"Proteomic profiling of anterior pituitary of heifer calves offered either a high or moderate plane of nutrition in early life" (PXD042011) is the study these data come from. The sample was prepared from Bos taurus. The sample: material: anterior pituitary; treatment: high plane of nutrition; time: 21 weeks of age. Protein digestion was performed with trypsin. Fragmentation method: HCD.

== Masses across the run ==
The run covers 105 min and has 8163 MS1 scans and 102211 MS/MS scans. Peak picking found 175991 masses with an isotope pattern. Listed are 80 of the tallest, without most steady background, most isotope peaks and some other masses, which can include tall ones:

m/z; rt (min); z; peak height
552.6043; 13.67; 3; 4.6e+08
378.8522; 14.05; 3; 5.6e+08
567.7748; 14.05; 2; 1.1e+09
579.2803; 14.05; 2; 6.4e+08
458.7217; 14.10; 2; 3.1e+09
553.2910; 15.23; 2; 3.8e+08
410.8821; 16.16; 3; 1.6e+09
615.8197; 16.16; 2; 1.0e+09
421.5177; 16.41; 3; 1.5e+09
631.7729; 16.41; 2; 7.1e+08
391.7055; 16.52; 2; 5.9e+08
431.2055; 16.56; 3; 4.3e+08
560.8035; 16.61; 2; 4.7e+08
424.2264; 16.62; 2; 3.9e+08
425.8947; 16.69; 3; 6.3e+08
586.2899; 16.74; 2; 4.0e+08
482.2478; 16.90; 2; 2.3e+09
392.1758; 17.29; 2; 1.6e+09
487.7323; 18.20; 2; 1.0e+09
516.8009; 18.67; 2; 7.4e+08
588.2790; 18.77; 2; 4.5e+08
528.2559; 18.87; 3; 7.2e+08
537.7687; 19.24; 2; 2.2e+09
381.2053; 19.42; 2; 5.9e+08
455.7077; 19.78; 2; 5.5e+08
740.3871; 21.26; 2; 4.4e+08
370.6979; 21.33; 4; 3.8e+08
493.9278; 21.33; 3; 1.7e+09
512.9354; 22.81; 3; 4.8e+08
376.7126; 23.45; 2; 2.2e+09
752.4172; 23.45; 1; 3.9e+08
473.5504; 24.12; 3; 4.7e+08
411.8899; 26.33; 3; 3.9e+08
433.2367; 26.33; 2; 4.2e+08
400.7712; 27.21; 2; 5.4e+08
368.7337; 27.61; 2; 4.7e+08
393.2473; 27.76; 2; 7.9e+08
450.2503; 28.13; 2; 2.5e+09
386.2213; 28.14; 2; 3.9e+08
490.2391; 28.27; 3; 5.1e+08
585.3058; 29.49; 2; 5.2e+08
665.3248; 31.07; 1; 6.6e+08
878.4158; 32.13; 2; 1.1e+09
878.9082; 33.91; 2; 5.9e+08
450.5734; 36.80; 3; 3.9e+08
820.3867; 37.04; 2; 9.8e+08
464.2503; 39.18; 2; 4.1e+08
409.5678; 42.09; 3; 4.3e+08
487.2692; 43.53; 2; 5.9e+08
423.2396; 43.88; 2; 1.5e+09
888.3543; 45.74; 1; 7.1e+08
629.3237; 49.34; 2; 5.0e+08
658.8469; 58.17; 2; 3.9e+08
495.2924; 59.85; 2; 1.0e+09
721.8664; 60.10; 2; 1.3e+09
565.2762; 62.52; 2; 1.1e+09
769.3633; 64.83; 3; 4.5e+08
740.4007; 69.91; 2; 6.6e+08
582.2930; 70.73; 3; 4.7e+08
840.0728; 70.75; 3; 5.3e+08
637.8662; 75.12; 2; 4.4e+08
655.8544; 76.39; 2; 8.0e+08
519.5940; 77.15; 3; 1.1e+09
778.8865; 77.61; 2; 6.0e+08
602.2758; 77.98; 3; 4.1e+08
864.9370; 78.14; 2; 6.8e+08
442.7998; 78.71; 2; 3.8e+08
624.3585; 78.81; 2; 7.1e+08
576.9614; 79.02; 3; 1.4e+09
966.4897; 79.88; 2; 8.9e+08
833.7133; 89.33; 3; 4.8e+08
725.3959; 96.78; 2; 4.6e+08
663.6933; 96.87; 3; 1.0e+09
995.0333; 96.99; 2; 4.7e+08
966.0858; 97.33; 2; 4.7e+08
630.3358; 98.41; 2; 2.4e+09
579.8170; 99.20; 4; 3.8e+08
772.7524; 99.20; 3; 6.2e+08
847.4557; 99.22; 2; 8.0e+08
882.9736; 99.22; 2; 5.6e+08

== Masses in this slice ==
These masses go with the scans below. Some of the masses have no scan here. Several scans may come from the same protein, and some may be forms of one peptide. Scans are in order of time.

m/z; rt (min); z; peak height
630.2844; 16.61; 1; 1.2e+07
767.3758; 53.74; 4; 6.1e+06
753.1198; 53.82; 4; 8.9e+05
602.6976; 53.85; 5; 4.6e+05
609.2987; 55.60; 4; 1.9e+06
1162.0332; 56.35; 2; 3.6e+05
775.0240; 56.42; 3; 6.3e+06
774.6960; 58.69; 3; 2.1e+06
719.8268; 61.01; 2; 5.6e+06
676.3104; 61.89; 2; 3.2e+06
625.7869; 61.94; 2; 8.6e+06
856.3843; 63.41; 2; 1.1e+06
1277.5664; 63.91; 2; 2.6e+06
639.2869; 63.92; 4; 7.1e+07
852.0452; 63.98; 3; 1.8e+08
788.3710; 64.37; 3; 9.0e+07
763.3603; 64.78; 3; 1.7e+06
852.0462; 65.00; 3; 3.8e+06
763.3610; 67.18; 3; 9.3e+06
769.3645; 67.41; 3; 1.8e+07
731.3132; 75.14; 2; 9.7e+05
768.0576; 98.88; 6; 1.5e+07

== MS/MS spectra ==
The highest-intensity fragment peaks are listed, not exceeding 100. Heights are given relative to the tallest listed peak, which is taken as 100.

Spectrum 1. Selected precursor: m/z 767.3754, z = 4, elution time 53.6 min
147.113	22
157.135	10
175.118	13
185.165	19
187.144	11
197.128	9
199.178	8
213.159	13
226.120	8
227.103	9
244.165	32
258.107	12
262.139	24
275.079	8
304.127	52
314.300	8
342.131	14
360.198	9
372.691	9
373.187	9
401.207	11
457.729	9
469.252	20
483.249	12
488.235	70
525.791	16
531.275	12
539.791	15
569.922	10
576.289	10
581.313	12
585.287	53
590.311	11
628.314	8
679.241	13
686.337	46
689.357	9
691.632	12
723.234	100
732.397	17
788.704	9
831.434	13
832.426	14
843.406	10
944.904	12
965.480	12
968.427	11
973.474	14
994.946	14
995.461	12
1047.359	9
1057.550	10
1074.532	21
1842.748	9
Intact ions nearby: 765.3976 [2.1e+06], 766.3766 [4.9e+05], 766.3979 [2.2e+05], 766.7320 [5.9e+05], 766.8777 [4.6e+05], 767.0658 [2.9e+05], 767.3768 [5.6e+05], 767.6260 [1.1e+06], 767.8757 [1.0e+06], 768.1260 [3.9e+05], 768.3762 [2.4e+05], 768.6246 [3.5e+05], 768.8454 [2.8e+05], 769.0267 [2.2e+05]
Call: [Carbamidomethyl]-RYAQGKGFITMALNSC[Carbamidomethyl]HTSSLPTPEDK (prob. 0.15) / RYAQGK[Carbamidomethyl]GFITMALNSC[Carbamidomethyl]HTSSLPTPEDK (prob. 0.15) / something unlisted (prob. 0.70)
Source protein: Prolactin (PRL, P01239), if the peptide is right
Matched peaks for the leading candidate: 488.235 (y4), 686.337 (y6), 262.139 (y2), 147.113 (y1), 1074.532 (y10), 539.791 (b9²⁺), 342.131 (PED internal), 973.474 (y9), 994.946 (y18²⁺), 965.480 (b8), 483.249 (b8²⁺), 581.313 (b10-H2O²⁺), 531.275 (b9-NH3²⁺), 590.311 (b10²⁺), 401.207 (b7-NH3²⁺), 576.289 (b4), 843.406 (y15²⁺), 360.198 (b9³⁺), 372.691 (b6-NH3²⁺)

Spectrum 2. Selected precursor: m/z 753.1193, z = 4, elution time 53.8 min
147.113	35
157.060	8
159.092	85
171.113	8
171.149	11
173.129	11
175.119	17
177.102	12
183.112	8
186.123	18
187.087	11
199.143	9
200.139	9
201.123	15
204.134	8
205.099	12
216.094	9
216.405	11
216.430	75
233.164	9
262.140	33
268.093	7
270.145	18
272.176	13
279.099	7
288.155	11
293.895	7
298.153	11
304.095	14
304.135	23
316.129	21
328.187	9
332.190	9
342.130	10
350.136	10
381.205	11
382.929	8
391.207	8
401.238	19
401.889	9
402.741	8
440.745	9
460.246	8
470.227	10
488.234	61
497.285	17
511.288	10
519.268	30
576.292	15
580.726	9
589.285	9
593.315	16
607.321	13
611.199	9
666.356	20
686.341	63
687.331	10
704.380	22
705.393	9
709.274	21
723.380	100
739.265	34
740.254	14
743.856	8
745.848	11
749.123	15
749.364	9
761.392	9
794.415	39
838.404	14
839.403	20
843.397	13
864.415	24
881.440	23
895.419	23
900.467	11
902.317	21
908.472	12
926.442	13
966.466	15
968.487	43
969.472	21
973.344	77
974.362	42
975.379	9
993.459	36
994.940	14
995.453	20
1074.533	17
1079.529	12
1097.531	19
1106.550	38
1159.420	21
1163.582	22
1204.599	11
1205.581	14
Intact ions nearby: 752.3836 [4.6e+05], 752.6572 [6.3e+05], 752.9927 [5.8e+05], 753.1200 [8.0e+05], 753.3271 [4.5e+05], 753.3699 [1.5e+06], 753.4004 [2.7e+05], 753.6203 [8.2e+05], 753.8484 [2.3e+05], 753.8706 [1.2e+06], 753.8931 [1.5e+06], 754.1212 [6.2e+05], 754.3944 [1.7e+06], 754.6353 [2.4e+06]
Call: RYAQGKGFITMALNSC[Carbamidomethyl]HTSSLPTPEDK (prob. 0.99)
Source protein: Prolactin (PRL, P01239)
Matched peaks: 686.341 (y6), 488.234 (y4), 968.487 (b17²⁺), 147.113 (y1), 262.140 (y2), 519.268 (b4), 304.135 (TMA internal), 704.380 (b6), 1097.531 (b20-NH3²⁺), 1074.533 (y10), 576.292 (b5), 994.940 (y18²⁺), 843.397 (y15²⁺), 908.472 (b8), 381.205 (b7²⁺), 187.087 (y3-H2O²⁺), 511.288 (b9²⁺), 470.227 (y4-H2O), 342.130 (PED internal), 589.285 (y5), 761.392 (b7), 391.207 (b3)
Likely co-fragmented peptide: ISSLLEEQFQQGK, charge 2, m/z 753.89; its peaks: 201.123 (b2), 204.134 (y2), 288.155 (b3), 332.190 (y3), 401.238 (b4), 607.321 (y5), 864.415 (y7), 900.467 (b8), 993.459 (y8), 1106.550 (y9)

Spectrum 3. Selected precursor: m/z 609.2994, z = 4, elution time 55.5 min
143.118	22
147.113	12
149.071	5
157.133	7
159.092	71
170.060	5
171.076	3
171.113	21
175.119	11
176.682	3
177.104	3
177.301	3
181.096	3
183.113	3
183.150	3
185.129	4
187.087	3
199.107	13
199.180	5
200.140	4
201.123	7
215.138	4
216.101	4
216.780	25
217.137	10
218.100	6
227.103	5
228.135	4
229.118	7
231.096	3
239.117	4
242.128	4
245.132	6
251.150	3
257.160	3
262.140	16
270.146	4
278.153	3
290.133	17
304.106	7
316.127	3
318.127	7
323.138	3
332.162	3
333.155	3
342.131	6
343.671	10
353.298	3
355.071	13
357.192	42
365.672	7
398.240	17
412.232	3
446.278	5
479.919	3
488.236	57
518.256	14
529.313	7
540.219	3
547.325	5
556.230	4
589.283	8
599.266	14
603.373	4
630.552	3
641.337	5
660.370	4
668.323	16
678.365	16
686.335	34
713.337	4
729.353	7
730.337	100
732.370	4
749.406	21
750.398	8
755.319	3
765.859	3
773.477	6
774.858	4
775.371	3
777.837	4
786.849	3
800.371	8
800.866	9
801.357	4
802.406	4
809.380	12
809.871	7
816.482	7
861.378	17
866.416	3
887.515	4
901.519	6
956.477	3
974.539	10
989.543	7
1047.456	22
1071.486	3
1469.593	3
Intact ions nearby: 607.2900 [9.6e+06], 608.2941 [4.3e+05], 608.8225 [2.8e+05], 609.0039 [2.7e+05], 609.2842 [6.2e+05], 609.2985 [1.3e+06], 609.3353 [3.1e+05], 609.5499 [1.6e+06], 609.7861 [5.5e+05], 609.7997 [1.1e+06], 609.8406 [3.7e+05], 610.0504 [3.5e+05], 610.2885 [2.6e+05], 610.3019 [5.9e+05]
Against scan 2, the neutral mass is about 575.28 Da lighter. Shared peaks include scan 2's y1, y2, y4, y5 and y6.
Call: KGFITMALNSC[Carbamidomethyl]HTSSLPTPEDK (prob. 0.99)
Source protein: Prolactin (PRL, P01239)
Matched peaks: 488.236 (y4), 686.335 (y6), 749.406 (b7), 262.140 (y2), 668.323 (y6-H2O), 678.365 (b6), 809.380 (b15-H2O²⁺), 147.113 (y1), 343.671 (y6²⁺), 589.283 (y5), 529.313 (b5-H2O), 809.871 (b15-NH3²⁺), 342.131 (PED internal), 547.325 (b5), 446.278 (b4), 732.370 (b7-NH3), 786.849 (y14²⁺), 765.859 (b14-H2O²⁺), 866.416 (b16-NH3²⁺), 187.087 (y3-H2O²⁺)

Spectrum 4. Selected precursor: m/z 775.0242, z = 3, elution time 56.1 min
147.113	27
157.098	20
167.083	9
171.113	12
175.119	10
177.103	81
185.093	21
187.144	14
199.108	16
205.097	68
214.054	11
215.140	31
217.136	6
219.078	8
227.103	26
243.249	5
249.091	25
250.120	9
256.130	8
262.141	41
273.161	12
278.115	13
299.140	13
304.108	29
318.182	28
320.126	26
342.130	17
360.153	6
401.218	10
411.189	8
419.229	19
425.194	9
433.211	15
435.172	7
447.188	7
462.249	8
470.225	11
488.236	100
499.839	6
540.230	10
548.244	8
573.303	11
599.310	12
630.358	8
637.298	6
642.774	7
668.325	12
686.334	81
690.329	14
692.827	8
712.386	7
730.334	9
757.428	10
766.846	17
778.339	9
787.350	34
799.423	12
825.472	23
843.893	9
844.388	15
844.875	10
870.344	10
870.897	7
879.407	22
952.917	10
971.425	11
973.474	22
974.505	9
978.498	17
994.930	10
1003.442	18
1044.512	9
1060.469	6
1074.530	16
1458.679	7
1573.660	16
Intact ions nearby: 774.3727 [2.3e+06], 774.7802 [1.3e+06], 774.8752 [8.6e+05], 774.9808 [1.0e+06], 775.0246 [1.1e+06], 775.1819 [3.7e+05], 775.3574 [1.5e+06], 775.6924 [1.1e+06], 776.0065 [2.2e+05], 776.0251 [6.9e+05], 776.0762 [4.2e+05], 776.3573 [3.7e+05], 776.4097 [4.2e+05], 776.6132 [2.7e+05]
Compared with scan 3, this peptide measures about 111.12 Da lighter. Recurring here: scan 3's y1, y2, y4 and y6.
Call: GFITM[Oxidation]ALN[Deamidated]SC[Carbamidomethyl]HTSSLPTPEDK (prob. 0.90)
Source protein: Prolactin (PRL, P01239)
Matched peaks: 488.236 (y4), 177.103 (a2), 686.334 (y6), 205.097 (b2), 262.141 (y2), 787.350 (y14²⁺), 215.140 (IT internal), 318.182 (b3), 147.113 (y1), 320.126 (TM[Oxidation]A internal), 227.103 (PE internal), 249.091 (TM[Oxidation] internal), 879.407 (y16²⁺), 973.474 (y9), 419.229 (b4), 1003.442 (y18²⁺), 342.130 (PED internal), 1074.530 (y10), 1573.660 (y14), 199.108 (PT internal), 844.388 (y15²⁺ 13C), 433.211 (ITM[Oxidation]A internal), 187.144 (IT-CO internal), 171.113 (PT-CO internal), 668.325 (y6-H2O), 799.423 (y7), 573.303 (b6-CH4SO), 470.225 (y4-H2O), 401.218 (b4-H2O), 540.230 (PTPED internal), 952.917 (y17²⁺), 994.930 (y18-NH3²⁺), 778.339 (y14-H2O²⁺), 843.893 (y15²⁺), 548.244 (b5-H2O), 219.078 (M[Oxidation]A internal), 1458.679 (y13), 870.897 (y16-NH3²⁺), 447.188 (M[Oxidation]ALN[Deamidated] internal), 637.298 (b6)

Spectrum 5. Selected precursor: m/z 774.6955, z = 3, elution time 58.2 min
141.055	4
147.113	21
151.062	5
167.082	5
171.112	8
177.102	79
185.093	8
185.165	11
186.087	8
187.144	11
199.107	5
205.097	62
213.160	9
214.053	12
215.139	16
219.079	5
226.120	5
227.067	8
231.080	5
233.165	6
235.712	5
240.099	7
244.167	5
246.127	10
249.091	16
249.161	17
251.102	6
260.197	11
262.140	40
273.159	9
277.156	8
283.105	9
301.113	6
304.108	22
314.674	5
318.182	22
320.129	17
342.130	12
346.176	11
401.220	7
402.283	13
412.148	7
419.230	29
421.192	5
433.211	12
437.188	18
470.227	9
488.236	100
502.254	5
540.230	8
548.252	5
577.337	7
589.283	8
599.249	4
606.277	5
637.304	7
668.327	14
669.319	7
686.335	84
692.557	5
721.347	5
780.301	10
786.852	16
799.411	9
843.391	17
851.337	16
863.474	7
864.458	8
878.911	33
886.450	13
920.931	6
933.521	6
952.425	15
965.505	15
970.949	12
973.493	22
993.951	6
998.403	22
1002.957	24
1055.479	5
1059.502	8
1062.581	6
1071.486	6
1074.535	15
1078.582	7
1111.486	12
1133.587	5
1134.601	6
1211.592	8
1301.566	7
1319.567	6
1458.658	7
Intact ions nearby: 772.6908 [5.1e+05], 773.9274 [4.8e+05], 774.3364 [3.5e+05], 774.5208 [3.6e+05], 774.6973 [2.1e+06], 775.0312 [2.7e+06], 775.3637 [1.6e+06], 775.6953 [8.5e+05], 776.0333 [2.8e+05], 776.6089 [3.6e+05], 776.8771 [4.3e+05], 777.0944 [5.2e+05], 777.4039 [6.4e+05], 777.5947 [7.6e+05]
Compared with scan 4, this peptide measures about 0.99 Da lighter. The peaks in common include that scan's y1, y2, y4, y6, y7, y9, y10 and y13. Shifted by that mass, divided by the ion's charge: scan 4's y14²⁺ to 786.852, y15²⁺ to 843.391, y16²⁺ to 878.911, y17²⁺ to 952.425, y18²⁺ to 1002.957.
Call: GFITM[Oxidation]ALNSC[Carbamidomethyl]HTSSLPTPEDK (prob. 0.99)
Source protein: Prolactin (PRL, P01239)
Matched peaks: 488.236 (y4), 686.335 (y6), 177.102 (a2), 205.097 (b2), 262.140 (y2), 878.911 (y16²⁺), 419.230 (b4), 1002.957 (y18²⁺), 318.182 (b3), 973.493 (y9), 147.113 (y1), 320.129 (TM[Oxidation]A internal), 843.391 (y15²⁺), 786.852 (y14²⁺), 215.139 (IT internal), 249.091 (TM[Oxidation] internal), 1074.535 (y10), 952.425 (y17²⁺), 668.327 (y6-H2O), 886.450 (y8), 1111.486 (b10), 342.130 (PED internal), 433.211 (ITM[Oxidation]A internal), 187.144 (IT-CO internal), 470.227 (y4-H2O), 799.411 (y7), 540.230 (PTPED internal), 1211.592 (y11), 1059.502 (y19²⁺), 171.112 (PT-CO internal), 589.283 (y5), 401.220 (b4-H2O), 669.319 (y6-NH3), 1458.658 (y13), 637.304 (b6), 993.951 (y18-H2O²⁺), 199.107 (PT internal), 231.080 (TM[Oxidation]-H2O internal), 548.252 (b5-H2O), 219.079 (M[Oxidation]A internal)

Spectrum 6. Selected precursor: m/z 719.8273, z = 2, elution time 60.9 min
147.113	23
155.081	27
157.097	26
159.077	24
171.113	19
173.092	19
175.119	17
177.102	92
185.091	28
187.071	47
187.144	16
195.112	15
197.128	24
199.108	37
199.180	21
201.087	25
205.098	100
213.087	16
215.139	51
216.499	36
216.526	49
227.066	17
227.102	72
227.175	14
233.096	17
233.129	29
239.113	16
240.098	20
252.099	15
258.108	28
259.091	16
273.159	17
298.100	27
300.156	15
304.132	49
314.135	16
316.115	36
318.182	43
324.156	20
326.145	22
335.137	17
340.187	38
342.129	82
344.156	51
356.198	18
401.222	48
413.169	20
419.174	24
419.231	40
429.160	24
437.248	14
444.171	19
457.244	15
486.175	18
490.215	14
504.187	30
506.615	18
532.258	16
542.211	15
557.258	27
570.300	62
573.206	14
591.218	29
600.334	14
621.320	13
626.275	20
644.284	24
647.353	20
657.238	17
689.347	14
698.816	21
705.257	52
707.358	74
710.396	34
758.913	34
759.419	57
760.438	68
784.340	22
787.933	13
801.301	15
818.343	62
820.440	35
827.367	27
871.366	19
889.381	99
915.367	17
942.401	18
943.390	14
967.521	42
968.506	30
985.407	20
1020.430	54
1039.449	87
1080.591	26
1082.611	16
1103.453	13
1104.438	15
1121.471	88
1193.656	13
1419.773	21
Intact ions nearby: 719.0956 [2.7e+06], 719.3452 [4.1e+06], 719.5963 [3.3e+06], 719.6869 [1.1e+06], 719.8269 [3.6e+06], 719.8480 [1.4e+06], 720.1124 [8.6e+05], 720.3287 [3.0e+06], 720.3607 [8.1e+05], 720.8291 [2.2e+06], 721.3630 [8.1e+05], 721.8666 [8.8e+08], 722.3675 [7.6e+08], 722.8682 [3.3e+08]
Compared with scan 5, the neutral mass is about 883.42 Da lighter. Recurring here: that scan's b2, b3 and b4.
Call: GFITMALNSC[Carbamidomethyl]HTS (prob. 0.99)
Source protein: Prolactin (PRL, P01239)
Matched peaks: 205.098 (b2), 889.381 (y8), 177.102 (a2), 1121.471 (y10), 818.343 (y7), 1020.430 (y9), 705.257 (y6), 344.156 (y3), 304.132 (TMA internal), 401.222 (b4-H2O), 318.182 (b3), 419.231 (b4), 504.187 (y4), 591.218 (y5), 326.145 (y3-H2O), 871.366 (y8-H2O), 486.175 (y4-H2O), 532.258 (b5-H2O), 1104.438 (y10-NH3), 573.206 (y5-H2O), 1103.453 (y10-H2O)

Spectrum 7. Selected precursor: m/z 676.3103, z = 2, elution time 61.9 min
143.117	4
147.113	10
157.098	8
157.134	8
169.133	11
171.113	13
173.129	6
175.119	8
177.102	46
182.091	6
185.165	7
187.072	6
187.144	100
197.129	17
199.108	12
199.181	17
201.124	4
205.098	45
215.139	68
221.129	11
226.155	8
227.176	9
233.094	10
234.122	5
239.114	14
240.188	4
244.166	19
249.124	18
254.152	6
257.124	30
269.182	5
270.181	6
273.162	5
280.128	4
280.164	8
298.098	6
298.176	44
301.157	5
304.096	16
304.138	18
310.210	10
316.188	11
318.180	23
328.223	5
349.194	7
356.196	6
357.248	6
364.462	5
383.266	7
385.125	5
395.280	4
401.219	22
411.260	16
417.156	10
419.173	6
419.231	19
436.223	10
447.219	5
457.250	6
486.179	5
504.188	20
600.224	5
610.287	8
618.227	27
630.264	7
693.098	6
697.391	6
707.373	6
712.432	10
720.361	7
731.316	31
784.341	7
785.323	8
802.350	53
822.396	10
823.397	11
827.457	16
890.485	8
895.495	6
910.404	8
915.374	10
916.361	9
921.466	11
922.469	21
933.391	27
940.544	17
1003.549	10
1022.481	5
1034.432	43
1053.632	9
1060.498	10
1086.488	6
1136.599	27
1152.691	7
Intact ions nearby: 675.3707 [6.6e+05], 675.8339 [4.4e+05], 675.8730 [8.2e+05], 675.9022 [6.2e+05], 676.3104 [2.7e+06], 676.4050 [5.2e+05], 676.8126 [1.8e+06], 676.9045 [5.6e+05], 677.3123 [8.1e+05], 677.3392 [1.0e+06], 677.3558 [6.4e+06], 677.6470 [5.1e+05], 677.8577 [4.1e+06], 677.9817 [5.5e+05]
Relative to scan 6, this peptide measures about 87.03 Da lighter. Shared peaks include scan 6's b2, b3 and b4. Moved by the same mass: that scan's y3 to 257.124 (y2 here), y4 to 417.156 (y3 here), y5 to 504.188 (y4 here), y6 to 618.227 (y5 here), y7 to 731.316 (y6 here).
Call: GFITMALNSC[Carbamidomethyl]HT (prob. 0.99)
Source protein: Prolactin (PRL, P01239)
Matched peaks: 802.350 (y7), 177.102 (a2), 205.098 (b2), 1034.432 (y9), 731.316 (y6), 257.124 (y2), 933.391 (y8), 618.227 (y5), 318.180 (b3), 401.219 (b4-H2O), 504.188 (y4), 419.231 (b4), 239.114 (y2-H2O), 417.156 (y3), 915.374 (y8-H2O), 916.361 (y8-NH3), 785.323 (y7-NH3), 784.341 (y7-H2O), 600.224 (y5-H2O), 486.179 (y4-H2O)

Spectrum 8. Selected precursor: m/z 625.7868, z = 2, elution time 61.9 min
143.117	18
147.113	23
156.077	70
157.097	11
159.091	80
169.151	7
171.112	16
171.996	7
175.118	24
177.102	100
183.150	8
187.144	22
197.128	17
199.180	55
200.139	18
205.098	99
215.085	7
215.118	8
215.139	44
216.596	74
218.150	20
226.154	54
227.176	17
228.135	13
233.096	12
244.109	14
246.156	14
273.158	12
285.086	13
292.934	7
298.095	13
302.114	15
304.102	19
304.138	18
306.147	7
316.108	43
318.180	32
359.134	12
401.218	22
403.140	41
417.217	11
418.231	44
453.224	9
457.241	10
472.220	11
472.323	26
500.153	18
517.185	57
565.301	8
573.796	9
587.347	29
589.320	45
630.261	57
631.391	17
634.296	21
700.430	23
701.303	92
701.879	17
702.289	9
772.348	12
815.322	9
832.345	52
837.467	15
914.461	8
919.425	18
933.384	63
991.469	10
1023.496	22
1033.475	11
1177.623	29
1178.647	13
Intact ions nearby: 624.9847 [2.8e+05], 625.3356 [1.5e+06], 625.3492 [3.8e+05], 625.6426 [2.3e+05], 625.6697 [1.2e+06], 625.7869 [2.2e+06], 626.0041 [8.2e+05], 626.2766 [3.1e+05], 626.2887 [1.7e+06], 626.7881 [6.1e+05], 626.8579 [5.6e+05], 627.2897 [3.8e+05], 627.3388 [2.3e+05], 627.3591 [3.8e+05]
Against scan 7, the neutral mass is about 101.05 Da lighter. The peaks in common include that scan's b2 and b3. Shifted by that mass: scan 7's y2 to 156.077 (y1 here), y3 to 316.108 (y2 here), y4 to 403.140 (y3 here), y5 to 517.185 (y4 here), y6 to 630.261 (y5 here).
Call: GFITMALNSC[Carbamidomethyl]H (prob. 0.99)
Source protein: Prolactin (PRL, P01239)
Matched peaks: 177.102 (a2), 205.098 (b2), 701.303 (y6), 156.077 (y1), 933.384 (y8), 517.185 (y4), 630.261 (y5), 832.345 (y7), 215.139 (IT internal), 316.108 (y2), 403.140 (y3), 318.180 (b3), 187.144 (IT-CO internal), 401.218 (b4-H2O), 200.139 (LN-CO internal), 500.153 (y4-NH3), 197.128 (IT-H2O internal), 298.095 (y2-H2O), 228.135 (LN internal), 233.096 (TM internal), 417.217 (ITMA internal), 815.322 (y7-NH3), 215.085 (TM-H2O internal)

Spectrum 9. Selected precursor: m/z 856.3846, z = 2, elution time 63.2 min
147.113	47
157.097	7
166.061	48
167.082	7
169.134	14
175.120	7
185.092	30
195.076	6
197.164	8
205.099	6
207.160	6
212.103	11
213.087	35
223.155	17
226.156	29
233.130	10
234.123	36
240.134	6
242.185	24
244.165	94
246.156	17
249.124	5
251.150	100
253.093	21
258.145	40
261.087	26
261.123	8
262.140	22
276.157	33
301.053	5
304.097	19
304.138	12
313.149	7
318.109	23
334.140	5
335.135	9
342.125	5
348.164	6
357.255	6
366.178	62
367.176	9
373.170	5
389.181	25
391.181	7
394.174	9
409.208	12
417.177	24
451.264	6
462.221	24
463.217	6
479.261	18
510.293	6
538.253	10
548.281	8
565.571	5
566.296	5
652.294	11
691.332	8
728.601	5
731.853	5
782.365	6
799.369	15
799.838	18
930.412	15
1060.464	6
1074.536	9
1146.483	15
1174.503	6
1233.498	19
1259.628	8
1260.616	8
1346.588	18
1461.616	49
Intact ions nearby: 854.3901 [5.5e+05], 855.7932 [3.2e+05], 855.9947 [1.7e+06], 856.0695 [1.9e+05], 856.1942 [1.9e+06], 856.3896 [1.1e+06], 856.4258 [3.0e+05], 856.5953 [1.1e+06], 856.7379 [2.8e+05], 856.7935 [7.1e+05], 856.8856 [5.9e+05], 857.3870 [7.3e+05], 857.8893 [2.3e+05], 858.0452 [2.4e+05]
Call: IHDLSSEMFNEFDK (prob. 0.99)
Source protein: Prolactin (PRL, P01239)
Matched peaks: 251.150 (b2), 366.178 (b3), 1461.616 (y12), 147.113 (y1), 262.140 (y2), 1233.498 (y10), 479.261 (b4), 799.838 (y13²⁺), 1346.588 (y11), 223.155 (a2), 1146.483 (y9), 930.412 (y7), 799.369 (y6), 409.208 (y3), 652.294 (y5), 538.253 (y4), 548.281 (b5-H2O), 782.365 (b7), 348.164 (b3-H2O), 1060.464 (b9), 451.264 (a4), 1174.503 (b10), 566.296 (b5)

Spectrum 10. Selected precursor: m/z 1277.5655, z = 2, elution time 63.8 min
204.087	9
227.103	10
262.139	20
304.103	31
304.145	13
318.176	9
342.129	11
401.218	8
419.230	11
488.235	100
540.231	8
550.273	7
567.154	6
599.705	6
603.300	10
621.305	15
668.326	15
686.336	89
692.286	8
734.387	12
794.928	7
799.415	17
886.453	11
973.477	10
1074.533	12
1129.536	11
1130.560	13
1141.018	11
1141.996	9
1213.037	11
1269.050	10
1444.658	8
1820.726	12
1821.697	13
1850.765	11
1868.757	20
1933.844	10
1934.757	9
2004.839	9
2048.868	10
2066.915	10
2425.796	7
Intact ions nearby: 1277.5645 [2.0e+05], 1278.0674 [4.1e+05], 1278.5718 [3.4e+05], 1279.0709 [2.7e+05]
Compared with scan 3, the neutral mass is about 119.95 Da heavier. The peaks in common include that scan's y2, y4 and y6.
Call: GFITMALNSC[Glutathione]HTSSLPTPEDK (prob. 0.85) / something unlisted (prob. 0.15)
Source protein: Prolactin (PRL, P01239)
Matched peaks: 488.235 (y4), 686.336 (y6), 262.139 (y2), 799.415 (y7), 668.326 (y6-H2O), 621.305 (b6), 1820.726 (y14), 1074.533 (y10), 734.387 (b7), 1850.765 (b15-H2O), 419.230 (b4), 342.129 (PED internal), 886.453 (y8), 1269.050 (precursor-NH3²⁺), 2048.868 (b17-H2O), 2066.915 (b17), 973.477 (y9), 1933.844 (y15), 603.300 (b6-H2O), 227.103 (PE internal), 2004.839 (y16), 318.176 (b3), 540.231 (PTPED internal), 401.218 (b4-H2O), 550.273 (b5)

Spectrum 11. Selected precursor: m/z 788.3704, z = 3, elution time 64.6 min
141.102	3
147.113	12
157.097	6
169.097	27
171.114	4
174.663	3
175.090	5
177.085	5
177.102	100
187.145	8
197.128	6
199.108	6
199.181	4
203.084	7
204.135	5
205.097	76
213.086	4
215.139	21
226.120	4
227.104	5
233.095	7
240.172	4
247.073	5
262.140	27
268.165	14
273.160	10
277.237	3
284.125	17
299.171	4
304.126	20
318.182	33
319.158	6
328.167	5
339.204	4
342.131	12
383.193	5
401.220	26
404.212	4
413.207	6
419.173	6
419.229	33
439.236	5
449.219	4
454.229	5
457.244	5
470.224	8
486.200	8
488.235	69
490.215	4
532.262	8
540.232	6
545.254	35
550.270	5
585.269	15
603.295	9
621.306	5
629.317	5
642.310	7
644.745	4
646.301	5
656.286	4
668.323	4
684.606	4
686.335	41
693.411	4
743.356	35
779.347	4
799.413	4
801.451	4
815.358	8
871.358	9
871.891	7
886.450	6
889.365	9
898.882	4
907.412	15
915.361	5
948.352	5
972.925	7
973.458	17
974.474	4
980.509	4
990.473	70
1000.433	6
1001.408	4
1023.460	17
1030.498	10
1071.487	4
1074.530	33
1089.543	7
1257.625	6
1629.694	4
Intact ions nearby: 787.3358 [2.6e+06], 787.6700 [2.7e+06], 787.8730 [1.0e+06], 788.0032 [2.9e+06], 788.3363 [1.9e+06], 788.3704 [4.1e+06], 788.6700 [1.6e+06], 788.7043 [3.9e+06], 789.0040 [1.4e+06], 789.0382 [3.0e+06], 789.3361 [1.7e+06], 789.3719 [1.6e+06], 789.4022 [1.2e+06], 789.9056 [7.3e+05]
Relative to scan 5, the neutral mass is about 41.02 Da heavier. Shared peaks include that scan's b4, y1, y2, y4, y6, y7, y8 and y10. Shifted by that mass, divided by the ion's charge: scan 5's y17²⁺ to 972.925, y18²⁺ to 1023.460.
Call: GFITMALNSC[Carbamidomethyl]H[Carbamidomethyl]TSSLPTPEDK (prob. 0.65) / something unlisted (prob. 0.35)
Source protein: Prolactin (PRL, P01239), if the peptide is right
Matched peaks: 177.102 (a2), 205.097 (b2), 488.235 (y4), 686.335 (y6), 419.229 (b4), 318.182 (b3), 1074.530 (y10), 262.140 (y2), 401.220 (b4-H2O), 215.139 (IT internal), 1023.460 (y18²⁺), 907.412 (y16²⁺), 342.131 (PED internal), 147.113 (y1), 603.295 (b6-H2O), 532.262 (b5-H2O), 815.358 (y14²⁺), 470.224 (y4-H2O), 187.145 (IT-CO internal), 972.925 (y17²⁺), 871.891 (y15²⁺), 203.084 (MA internal), 233.095 (TM internal), 197.128 (IT-H2O internal), 540.232 (PTPED internal), 886.450 (y8), 199.108 (PT internal), 175.090 (MA-CO internal), 621.306 (b6), 550.270 (b5), 227.104 (PE internal), 1071.487 (y19-NH3²⁺), 668.323 (y6-H2O), 1629.694 (y14), 299.171 (ALN internal), 799.413 (y7), 171.114 (PT-CO internal)

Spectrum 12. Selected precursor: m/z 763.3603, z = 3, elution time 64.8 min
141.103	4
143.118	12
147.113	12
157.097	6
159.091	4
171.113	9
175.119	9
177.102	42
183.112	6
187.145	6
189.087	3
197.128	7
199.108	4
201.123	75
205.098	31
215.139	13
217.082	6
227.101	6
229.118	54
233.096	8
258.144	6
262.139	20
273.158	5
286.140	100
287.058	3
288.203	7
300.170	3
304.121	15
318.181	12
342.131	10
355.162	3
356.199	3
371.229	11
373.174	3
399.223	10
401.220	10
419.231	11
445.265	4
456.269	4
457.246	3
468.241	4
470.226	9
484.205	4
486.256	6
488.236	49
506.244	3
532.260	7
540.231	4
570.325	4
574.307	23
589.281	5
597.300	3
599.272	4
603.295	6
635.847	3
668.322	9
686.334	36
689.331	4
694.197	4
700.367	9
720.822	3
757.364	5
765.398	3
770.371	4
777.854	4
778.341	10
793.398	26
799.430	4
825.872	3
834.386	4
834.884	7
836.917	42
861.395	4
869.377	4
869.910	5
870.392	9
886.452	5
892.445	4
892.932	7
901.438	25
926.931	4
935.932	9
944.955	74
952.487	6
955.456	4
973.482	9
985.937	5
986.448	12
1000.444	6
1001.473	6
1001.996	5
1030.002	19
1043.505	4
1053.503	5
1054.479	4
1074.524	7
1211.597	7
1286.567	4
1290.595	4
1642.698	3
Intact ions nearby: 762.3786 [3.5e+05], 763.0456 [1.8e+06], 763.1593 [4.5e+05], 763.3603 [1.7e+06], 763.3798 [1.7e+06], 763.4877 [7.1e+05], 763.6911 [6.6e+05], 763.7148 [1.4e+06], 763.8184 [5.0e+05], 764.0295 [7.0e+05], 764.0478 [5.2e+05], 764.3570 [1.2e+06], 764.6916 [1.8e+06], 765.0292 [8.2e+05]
Against scan 5, the neutral mass is about 34.01 Da lighter. The peaks in common include scan 5's y4, y5, y6, y7, y8, y9, y10 and y11. Moved by the same mass, divided by the ion's charge: scan 5's y18²⁺ to 985.937.
Call: GFITMALNS[Dehydrated]C[Carbamidomethyl]HTSSLPTPEDK (prob. 0.90)
Source protein: Prolactin (PRL, P01239)
Matched peaks: 286.140 (y5-H2O²⁺), 488.236 (y4), 177.102 (a2), 686.334 (y6), 205.098 (b2), 262.139 (y2), 986.448 (y18²⁺ 13C), 318.181 (b3), 147.113 (y1), 419.231 (b4), 342.131 (PED internal), 399.223 (SLPT internal), 401.220 (b4-H2O), 470.226 (y4-H2O), 973.482 (y9), 668.322 (y6-H2O), 834.884 (y15²⁺ 13C), 1074.524 (y10), 532.260 (b5-H2O), 1211.597 (y11), 603.295 (b6-H2O), 886.452 (y8), 985.937 (y18²⁺), 757.364 (precursor-H2O³⁺), 589.281 (y5), 869.910 (y16²⁺), 861.395 (y16-NH3²⁺), 540.231 (PTPED internal), 599.272 (b11-NH3²⁺), 799.430 (y7), 777.854 (y14²⁺), 834.386 (y15²⁺), 373.174 (y3-H2O), 825.872 (y15-NH3²⁺), 597.300 (y11-H2O²⁺), 720.822 (y13²⁺), 300.170 (b3-H2O)

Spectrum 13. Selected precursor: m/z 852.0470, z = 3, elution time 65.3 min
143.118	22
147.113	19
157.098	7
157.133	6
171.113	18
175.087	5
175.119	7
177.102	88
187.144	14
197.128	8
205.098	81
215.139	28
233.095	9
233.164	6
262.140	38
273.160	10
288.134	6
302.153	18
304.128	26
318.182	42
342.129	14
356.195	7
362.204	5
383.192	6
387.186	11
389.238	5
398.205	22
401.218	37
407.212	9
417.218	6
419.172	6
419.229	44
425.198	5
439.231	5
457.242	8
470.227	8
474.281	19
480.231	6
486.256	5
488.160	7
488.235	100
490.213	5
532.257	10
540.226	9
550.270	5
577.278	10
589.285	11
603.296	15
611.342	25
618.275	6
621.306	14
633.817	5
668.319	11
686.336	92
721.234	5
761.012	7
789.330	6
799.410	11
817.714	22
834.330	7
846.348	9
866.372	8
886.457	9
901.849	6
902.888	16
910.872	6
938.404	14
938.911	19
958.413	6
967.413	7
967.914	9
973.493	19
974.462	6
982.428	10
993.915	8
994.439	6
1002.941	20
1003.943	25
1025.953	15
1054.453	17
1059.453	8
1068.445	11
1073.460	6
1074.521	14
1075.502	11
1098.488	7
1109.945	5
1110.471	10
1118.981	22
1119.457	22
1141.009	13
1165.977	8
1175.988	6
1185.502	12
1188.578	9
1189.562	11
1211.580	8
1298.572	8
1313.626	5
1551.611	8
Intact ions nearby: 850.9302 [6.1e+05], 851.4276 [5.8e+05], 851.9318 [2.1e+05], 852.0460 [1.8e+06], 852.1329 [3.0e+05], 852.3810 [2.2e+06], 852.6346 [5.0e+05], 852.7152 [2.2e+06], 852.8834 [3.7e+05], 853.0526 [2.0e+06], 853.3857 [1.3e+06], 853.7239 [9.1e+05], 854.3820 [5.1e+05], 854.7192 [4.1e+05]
Same neutral mass as scan 10, in a different charge state, but 2 min later. Shared peaks include that scan's b6, y2, y4, y6, y7, y8, y9 and y10.
Call: GFITMALNSC[Glutathione]HTSSLPTPEDK (prob. 0.85) / something unlisted (prob. 0.15)
Source protein: Prolactin (PRL, P01239)
Matched peaks: 488.235 (y4), 686.336 (y6), 177.102 (a2), 205.098 (b2), 419.229 (b4), 318.182 (b3), 262.140 (y2), 401.218 (b4-H2O), 215.139 (IT internal), 1118.981 (y18²⁺), 1002.941 (y16²⁺), 973.493 (y9), 147.113 (y1), 603.296 (b6-H2O), 187.144 (IT-CO internal), 621.306 (b6), 342.129 (PED internal), 1074.521 (y10), 668.319 (y6-H2O), 589.285 (y5), 1068.445 (y17²⁺), 799.410 (y7), 532.257 (b5-H2O), 1110.471 (y18-NH3²⁺), 540.226 (PTPED internal), 233.095 (TM internal), 886.457 (y8), 967.914 (y15²⁺ 13C), 197.128 (IT-H2O internal), 993.915 (y16-H2O²⁺), 470.227 (y4-H2O), 1211.580 (y11), 1059.453 (y17-H2O²⁺), 967.413 (y15²⁺), 910.872 (y14²⁺), 417.218 (ITMA internal), 994.439 (y16-NH3²⁺), 958.413 (y15-H2O²⁺), 1073.460 (b18-H2O²⁺), 550.270 (b5)

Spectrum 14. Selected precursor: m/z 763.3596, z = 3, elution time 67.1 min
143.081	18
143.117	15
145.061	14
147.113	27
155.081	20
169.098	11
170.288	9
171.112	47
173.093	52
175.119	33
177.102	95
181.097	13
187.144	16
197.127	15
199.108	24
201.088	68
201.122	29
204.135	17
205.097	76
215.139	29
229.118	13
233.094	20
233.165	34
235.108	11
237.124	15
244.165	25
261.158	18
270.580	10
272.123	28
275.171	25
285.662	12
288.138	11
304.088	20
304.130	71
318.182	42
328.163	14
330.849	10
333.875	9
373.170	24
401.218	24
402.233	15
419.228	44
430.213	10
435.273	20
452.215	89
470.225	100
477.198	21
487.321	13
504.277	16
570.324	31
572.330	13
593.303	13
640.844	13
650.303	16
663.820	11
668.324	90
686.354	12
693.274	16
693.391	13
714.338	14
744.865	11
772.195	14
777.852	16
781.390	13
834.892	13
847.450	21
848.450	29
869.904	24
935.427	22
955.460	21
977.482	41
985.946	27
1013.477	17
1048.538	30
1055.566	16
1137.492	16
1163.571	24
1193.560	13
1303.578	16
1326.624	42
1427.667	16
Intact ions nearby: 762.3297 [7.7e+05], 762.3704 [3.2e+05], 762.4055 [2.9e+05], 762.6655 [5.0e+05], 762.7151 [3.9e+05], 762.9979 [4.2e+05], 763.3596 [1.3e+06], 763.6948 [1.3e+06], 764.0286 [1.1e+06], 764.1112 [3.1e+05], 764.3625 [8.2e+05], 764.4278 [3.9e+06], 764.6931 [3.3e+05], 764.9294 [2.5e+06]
Same precursor as scan 12, but 2 min later. A modification may sit on another residue here, which would move the fragments between the two sites. Shared peaks include that scan's b2, b3, b4, y1, y14²⁺, y16²⁺ and y18²⁺.
Call: GFITMALNSC[Carbamidomethyl]HTSSLPTPED[Dehydrated]K (prob. 0.60) / GFITMALNSC[Carbamidomethyl]HTSSLPTPE[Dehydrated]DK (prob. 0.30)
Source protein: Prolactin (PRL, P01239)
Matched peaks for the leading candidate: 470.225 (y4), 177.102 (a2), 668.324 (y6), 452.215 (y4-H2O), 205.097 (b2), 304.130 (TMA internal), 419.228 (b4), 318.182 (b3), 848.450 (b8), 985.946 (y18²⁺), 147.113 (y1), 869.904 (y16²⁺), 373.170 (y3), 401.218 (b4-H2O), 935.427 (y17²⁺), 955.460 (y9), 777.852 (y14²⁺), 650.303 (y6-H2O), 1193.560 (y11), 430.213 (MALN internal)

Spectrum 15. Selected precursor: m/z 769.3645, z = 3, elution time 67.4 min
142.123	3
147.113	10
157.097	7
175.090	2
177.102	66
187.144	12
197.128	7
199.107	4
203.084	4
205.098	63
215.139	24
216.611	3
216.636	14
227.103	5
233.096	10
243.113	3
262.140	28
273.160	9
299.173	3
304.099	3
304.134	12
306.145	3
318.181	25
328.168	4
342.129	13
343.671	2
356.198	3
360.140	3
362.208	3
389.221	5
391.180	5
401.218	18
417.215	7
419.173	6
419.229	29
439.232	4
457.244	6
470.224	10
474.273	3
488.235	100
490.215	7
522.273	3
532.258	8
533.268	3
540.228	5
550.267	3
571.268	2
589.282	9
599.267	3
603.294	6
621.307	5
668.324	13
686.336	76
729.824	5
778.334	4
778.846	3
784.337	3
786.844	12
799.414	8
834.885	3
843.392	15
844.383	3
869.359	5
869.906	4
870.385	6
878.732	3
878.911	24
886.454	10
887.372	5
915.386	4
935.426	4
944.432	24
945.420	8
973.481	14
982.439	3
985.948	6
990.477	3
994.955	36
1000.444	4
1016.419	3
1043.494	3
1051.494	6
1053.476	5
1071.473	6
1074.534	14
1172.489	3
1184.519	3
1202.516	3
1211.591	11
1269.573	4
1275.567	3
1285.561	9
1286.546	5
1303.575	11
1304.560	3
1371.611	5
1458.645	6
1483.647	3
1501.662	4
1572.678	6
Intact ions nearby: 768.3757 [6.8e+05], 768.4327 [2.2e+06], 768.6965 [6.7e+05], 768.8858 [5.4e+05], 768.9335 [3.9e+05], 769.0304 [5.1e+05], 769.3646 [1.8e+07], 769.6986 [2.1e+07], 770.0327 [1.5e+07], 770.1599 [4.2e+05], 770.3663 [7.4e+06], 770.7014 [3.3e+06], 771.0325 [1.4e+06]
Relative to scan 5, the neutral mass is about 15.99 Da lighter. The peaks in common include that scan's y8, y9, y10, y11, y13, y14²⁺, y15²⁺ and y16²⁺. Moved by the same mass, divided by the ion's charge: that scan's b6 to 621.307, y17²⁺ to 944.432, y18²⁺ to 994.955, y19²⁺ to 1051.494.
Call: GFITMALNSC[Carbamidomethyl]HTSSLPTPEDK (prob. 0.99)
Source protein: Prolactin (PRL, P01239)
Matched peaks: 488.235 (y4), 686.336 (y6), 177.102 (a2), 205.098 (b2), 994.955 (y18²⁺), 419.229 (b4), 262.140 (y2), 318.181 (b3), 215.139 (IT internal), 878.911 (y16²⁺), 944.432 (y17²⁺), 401.218 (b4-H2O), 843.392 (y15²⁺), 973.481 (y9), 1074.534 (y10), 342.129 (PED internal), 668.324 (y6-H2O), 786.844 (y14²⁺), 304.134 (TMA internal), 187.144 (IT-CO internal), 1211.591 (y11), 886.454 (y8), 470.224 (y4-H2O), 147.113 (y1), 233.096 (TM internal), 589.282 (y5), 532.258 (b5-H2O), 799.414 (y7), 417.215 (ITMA internal), 197.128 (IT-H2O internal), 1572.678 (y14), 985.948 (y18-H2O²⁺), 1051.494 (y19²⁺), 603.294 (b6-H2O), 1071.473 (b20-H2O²⁺), 1458.645 (y13), 1371.611 (y12), 729.824 (y13²⁺), 540.228 (PTPED internal), 621.307 (b6), 227.103 (PE internal), 391.180 (y3), 199.107 (PT internal), 935.426 (y17-H2O²⁺), 869.906 (y16-H2O²⁺), 203.084 (MA internal), 778.334 (y14-NH3²⁺), 299.173 (ALN internal), 834.885 (y15-NH3²⁺), 362.208 (FIT internal), 522.273 (a5), 550.267 (b5), 571.268 (y5-H2O), 175.090 (MA-CO internal), 343.671 (y6²⁺)

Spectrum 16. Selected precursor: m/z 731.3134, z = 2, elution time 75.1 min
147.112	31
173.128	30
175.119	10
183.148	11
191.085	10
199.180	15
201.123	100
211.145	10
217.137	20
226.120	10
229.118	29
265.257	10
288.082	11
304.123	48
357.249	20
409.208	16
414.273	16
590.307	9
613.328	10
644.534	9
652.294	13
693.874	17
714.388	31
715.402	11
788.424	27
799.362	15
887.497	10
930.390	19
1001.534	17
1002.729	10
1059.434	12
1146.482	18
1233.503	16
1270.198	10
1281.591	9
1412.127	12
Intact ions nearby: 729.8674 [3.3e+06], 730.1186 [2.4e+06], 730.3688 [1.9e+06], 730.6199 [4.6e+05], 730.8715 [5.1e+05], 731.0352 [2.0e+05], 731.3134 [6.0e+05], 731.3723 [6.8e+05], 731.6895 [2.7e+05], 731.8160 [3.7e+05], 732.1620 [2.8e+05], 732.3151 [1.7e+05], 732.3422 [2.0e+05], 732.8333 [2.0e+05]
Against scan 9, this peptide measures about 250.14 Da lighter. The peaks in common include that scan's y1, y3, y5, y6, y9 and y10. Shifted by that mass: scan 9's b4 to 229.118 (b2 here).
Call: DLSSEMFNEFDK (prob. 0.99)
Source protein: Prolactin (PRL, P01239)
Matched peaks: 201.123 (a2), 147.112 (y1), 229.118 (b2), 930.390 (y7), 1146.482 (y9), 1233.503 (y10), 409.208 (y3), 799.362 (y6), 652.294 (y5), 1059.434 (y8)

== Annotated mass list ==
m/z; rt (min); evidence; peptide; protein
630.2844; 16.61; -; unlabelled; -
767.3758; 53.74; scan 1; [Carbamidomethyl]-RYAQGKGFITMALNSC[Carbamidomethyl]HTSSLPTPEDK (only a guess); PRL, if the peptide is right
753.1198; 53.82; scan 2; RYAQGKGFITMALNSC[Carbamidomethyl]HTSSLPTPEDK; PRL
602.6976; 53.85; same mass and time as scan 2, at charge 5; RYAQGKGFITMALNSC[Carbamidomethyl]HTSSLPTPEDK; PRL
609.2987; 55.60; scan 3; KGFITMALNSC[Carbamidomethyl]HTSSLPTPEDK; PRL
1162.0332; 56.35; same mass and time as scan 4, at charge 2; GFITM[Oxidation]ALN[Deamidated]SC[Carbamidomethyl]HTSSLPTPEDK; PRL
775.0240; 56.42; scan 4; GFITM[Oxidation]ALN[Deamidated]SC[Carbamidomethyl]HTSSLPTPEDK; PRL
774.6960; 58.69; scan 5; GFITM[Oxidation]ALNSC[Carbamidomethyl]HTSSLPTPEDK; PRL
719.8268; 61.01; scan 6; GFITMALNSC[Carbamidomethyl]HTS; PRL
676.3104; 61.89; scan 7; GFITMALNSC[Carbamidomethyl]HT; PRL
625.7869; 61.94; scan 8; GFITMALNSC[Carbamidomethyl]H; PRL
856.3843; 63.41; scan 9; IHDLSSEMFNEFDK; PRL
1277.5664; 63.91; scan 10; GFITMALNSC[Glutathione]HTSSLPTPEDK; PRL
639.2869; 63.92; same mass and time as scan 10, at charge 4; GFITMALNSC[Glutathione]HTSSLPTPEDK; PRL
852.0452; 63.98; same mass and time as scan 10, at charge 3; GFITMALNSC[Glutathione]HTSSLPTPEDK; PRL
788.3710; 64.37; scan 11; GFITMALNSC[Carbamidomethyl]H[Carbamidomethyl]TSSLPTPEDK (uncertain); PRL, if the peptide is right
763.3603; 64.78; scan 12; GFITMALNS[Dehydrated]C[Carbamidomethyl]HTSSLPTPEDK; PRL
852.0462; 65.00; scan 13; GFITMALNSC[Glutathione]HTSSLPTPEDK; PRL
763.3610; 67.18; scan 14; GFITMALNSC[Carbamidomethyl]HTSSLPTPED[Dehydrated]K (site uncertain); PRL
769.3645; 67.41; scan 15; GFITMALNSC[Carbamidomethyl]HTSSLPTPEDK; PRL
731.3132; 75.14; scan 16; DLSSEMFNEFDK; PRL
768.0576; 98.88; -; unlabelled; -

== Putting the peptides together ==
- Scans 2, 3, 4, 5, 6, 7, 8, 9, 10, 12, 13, 14, 15 and 16: 8 peptides of Prolactin (PRL, P01239). These scans cover residues 59-99 of its 229 residues. Scans 1 and 11 may belong here too.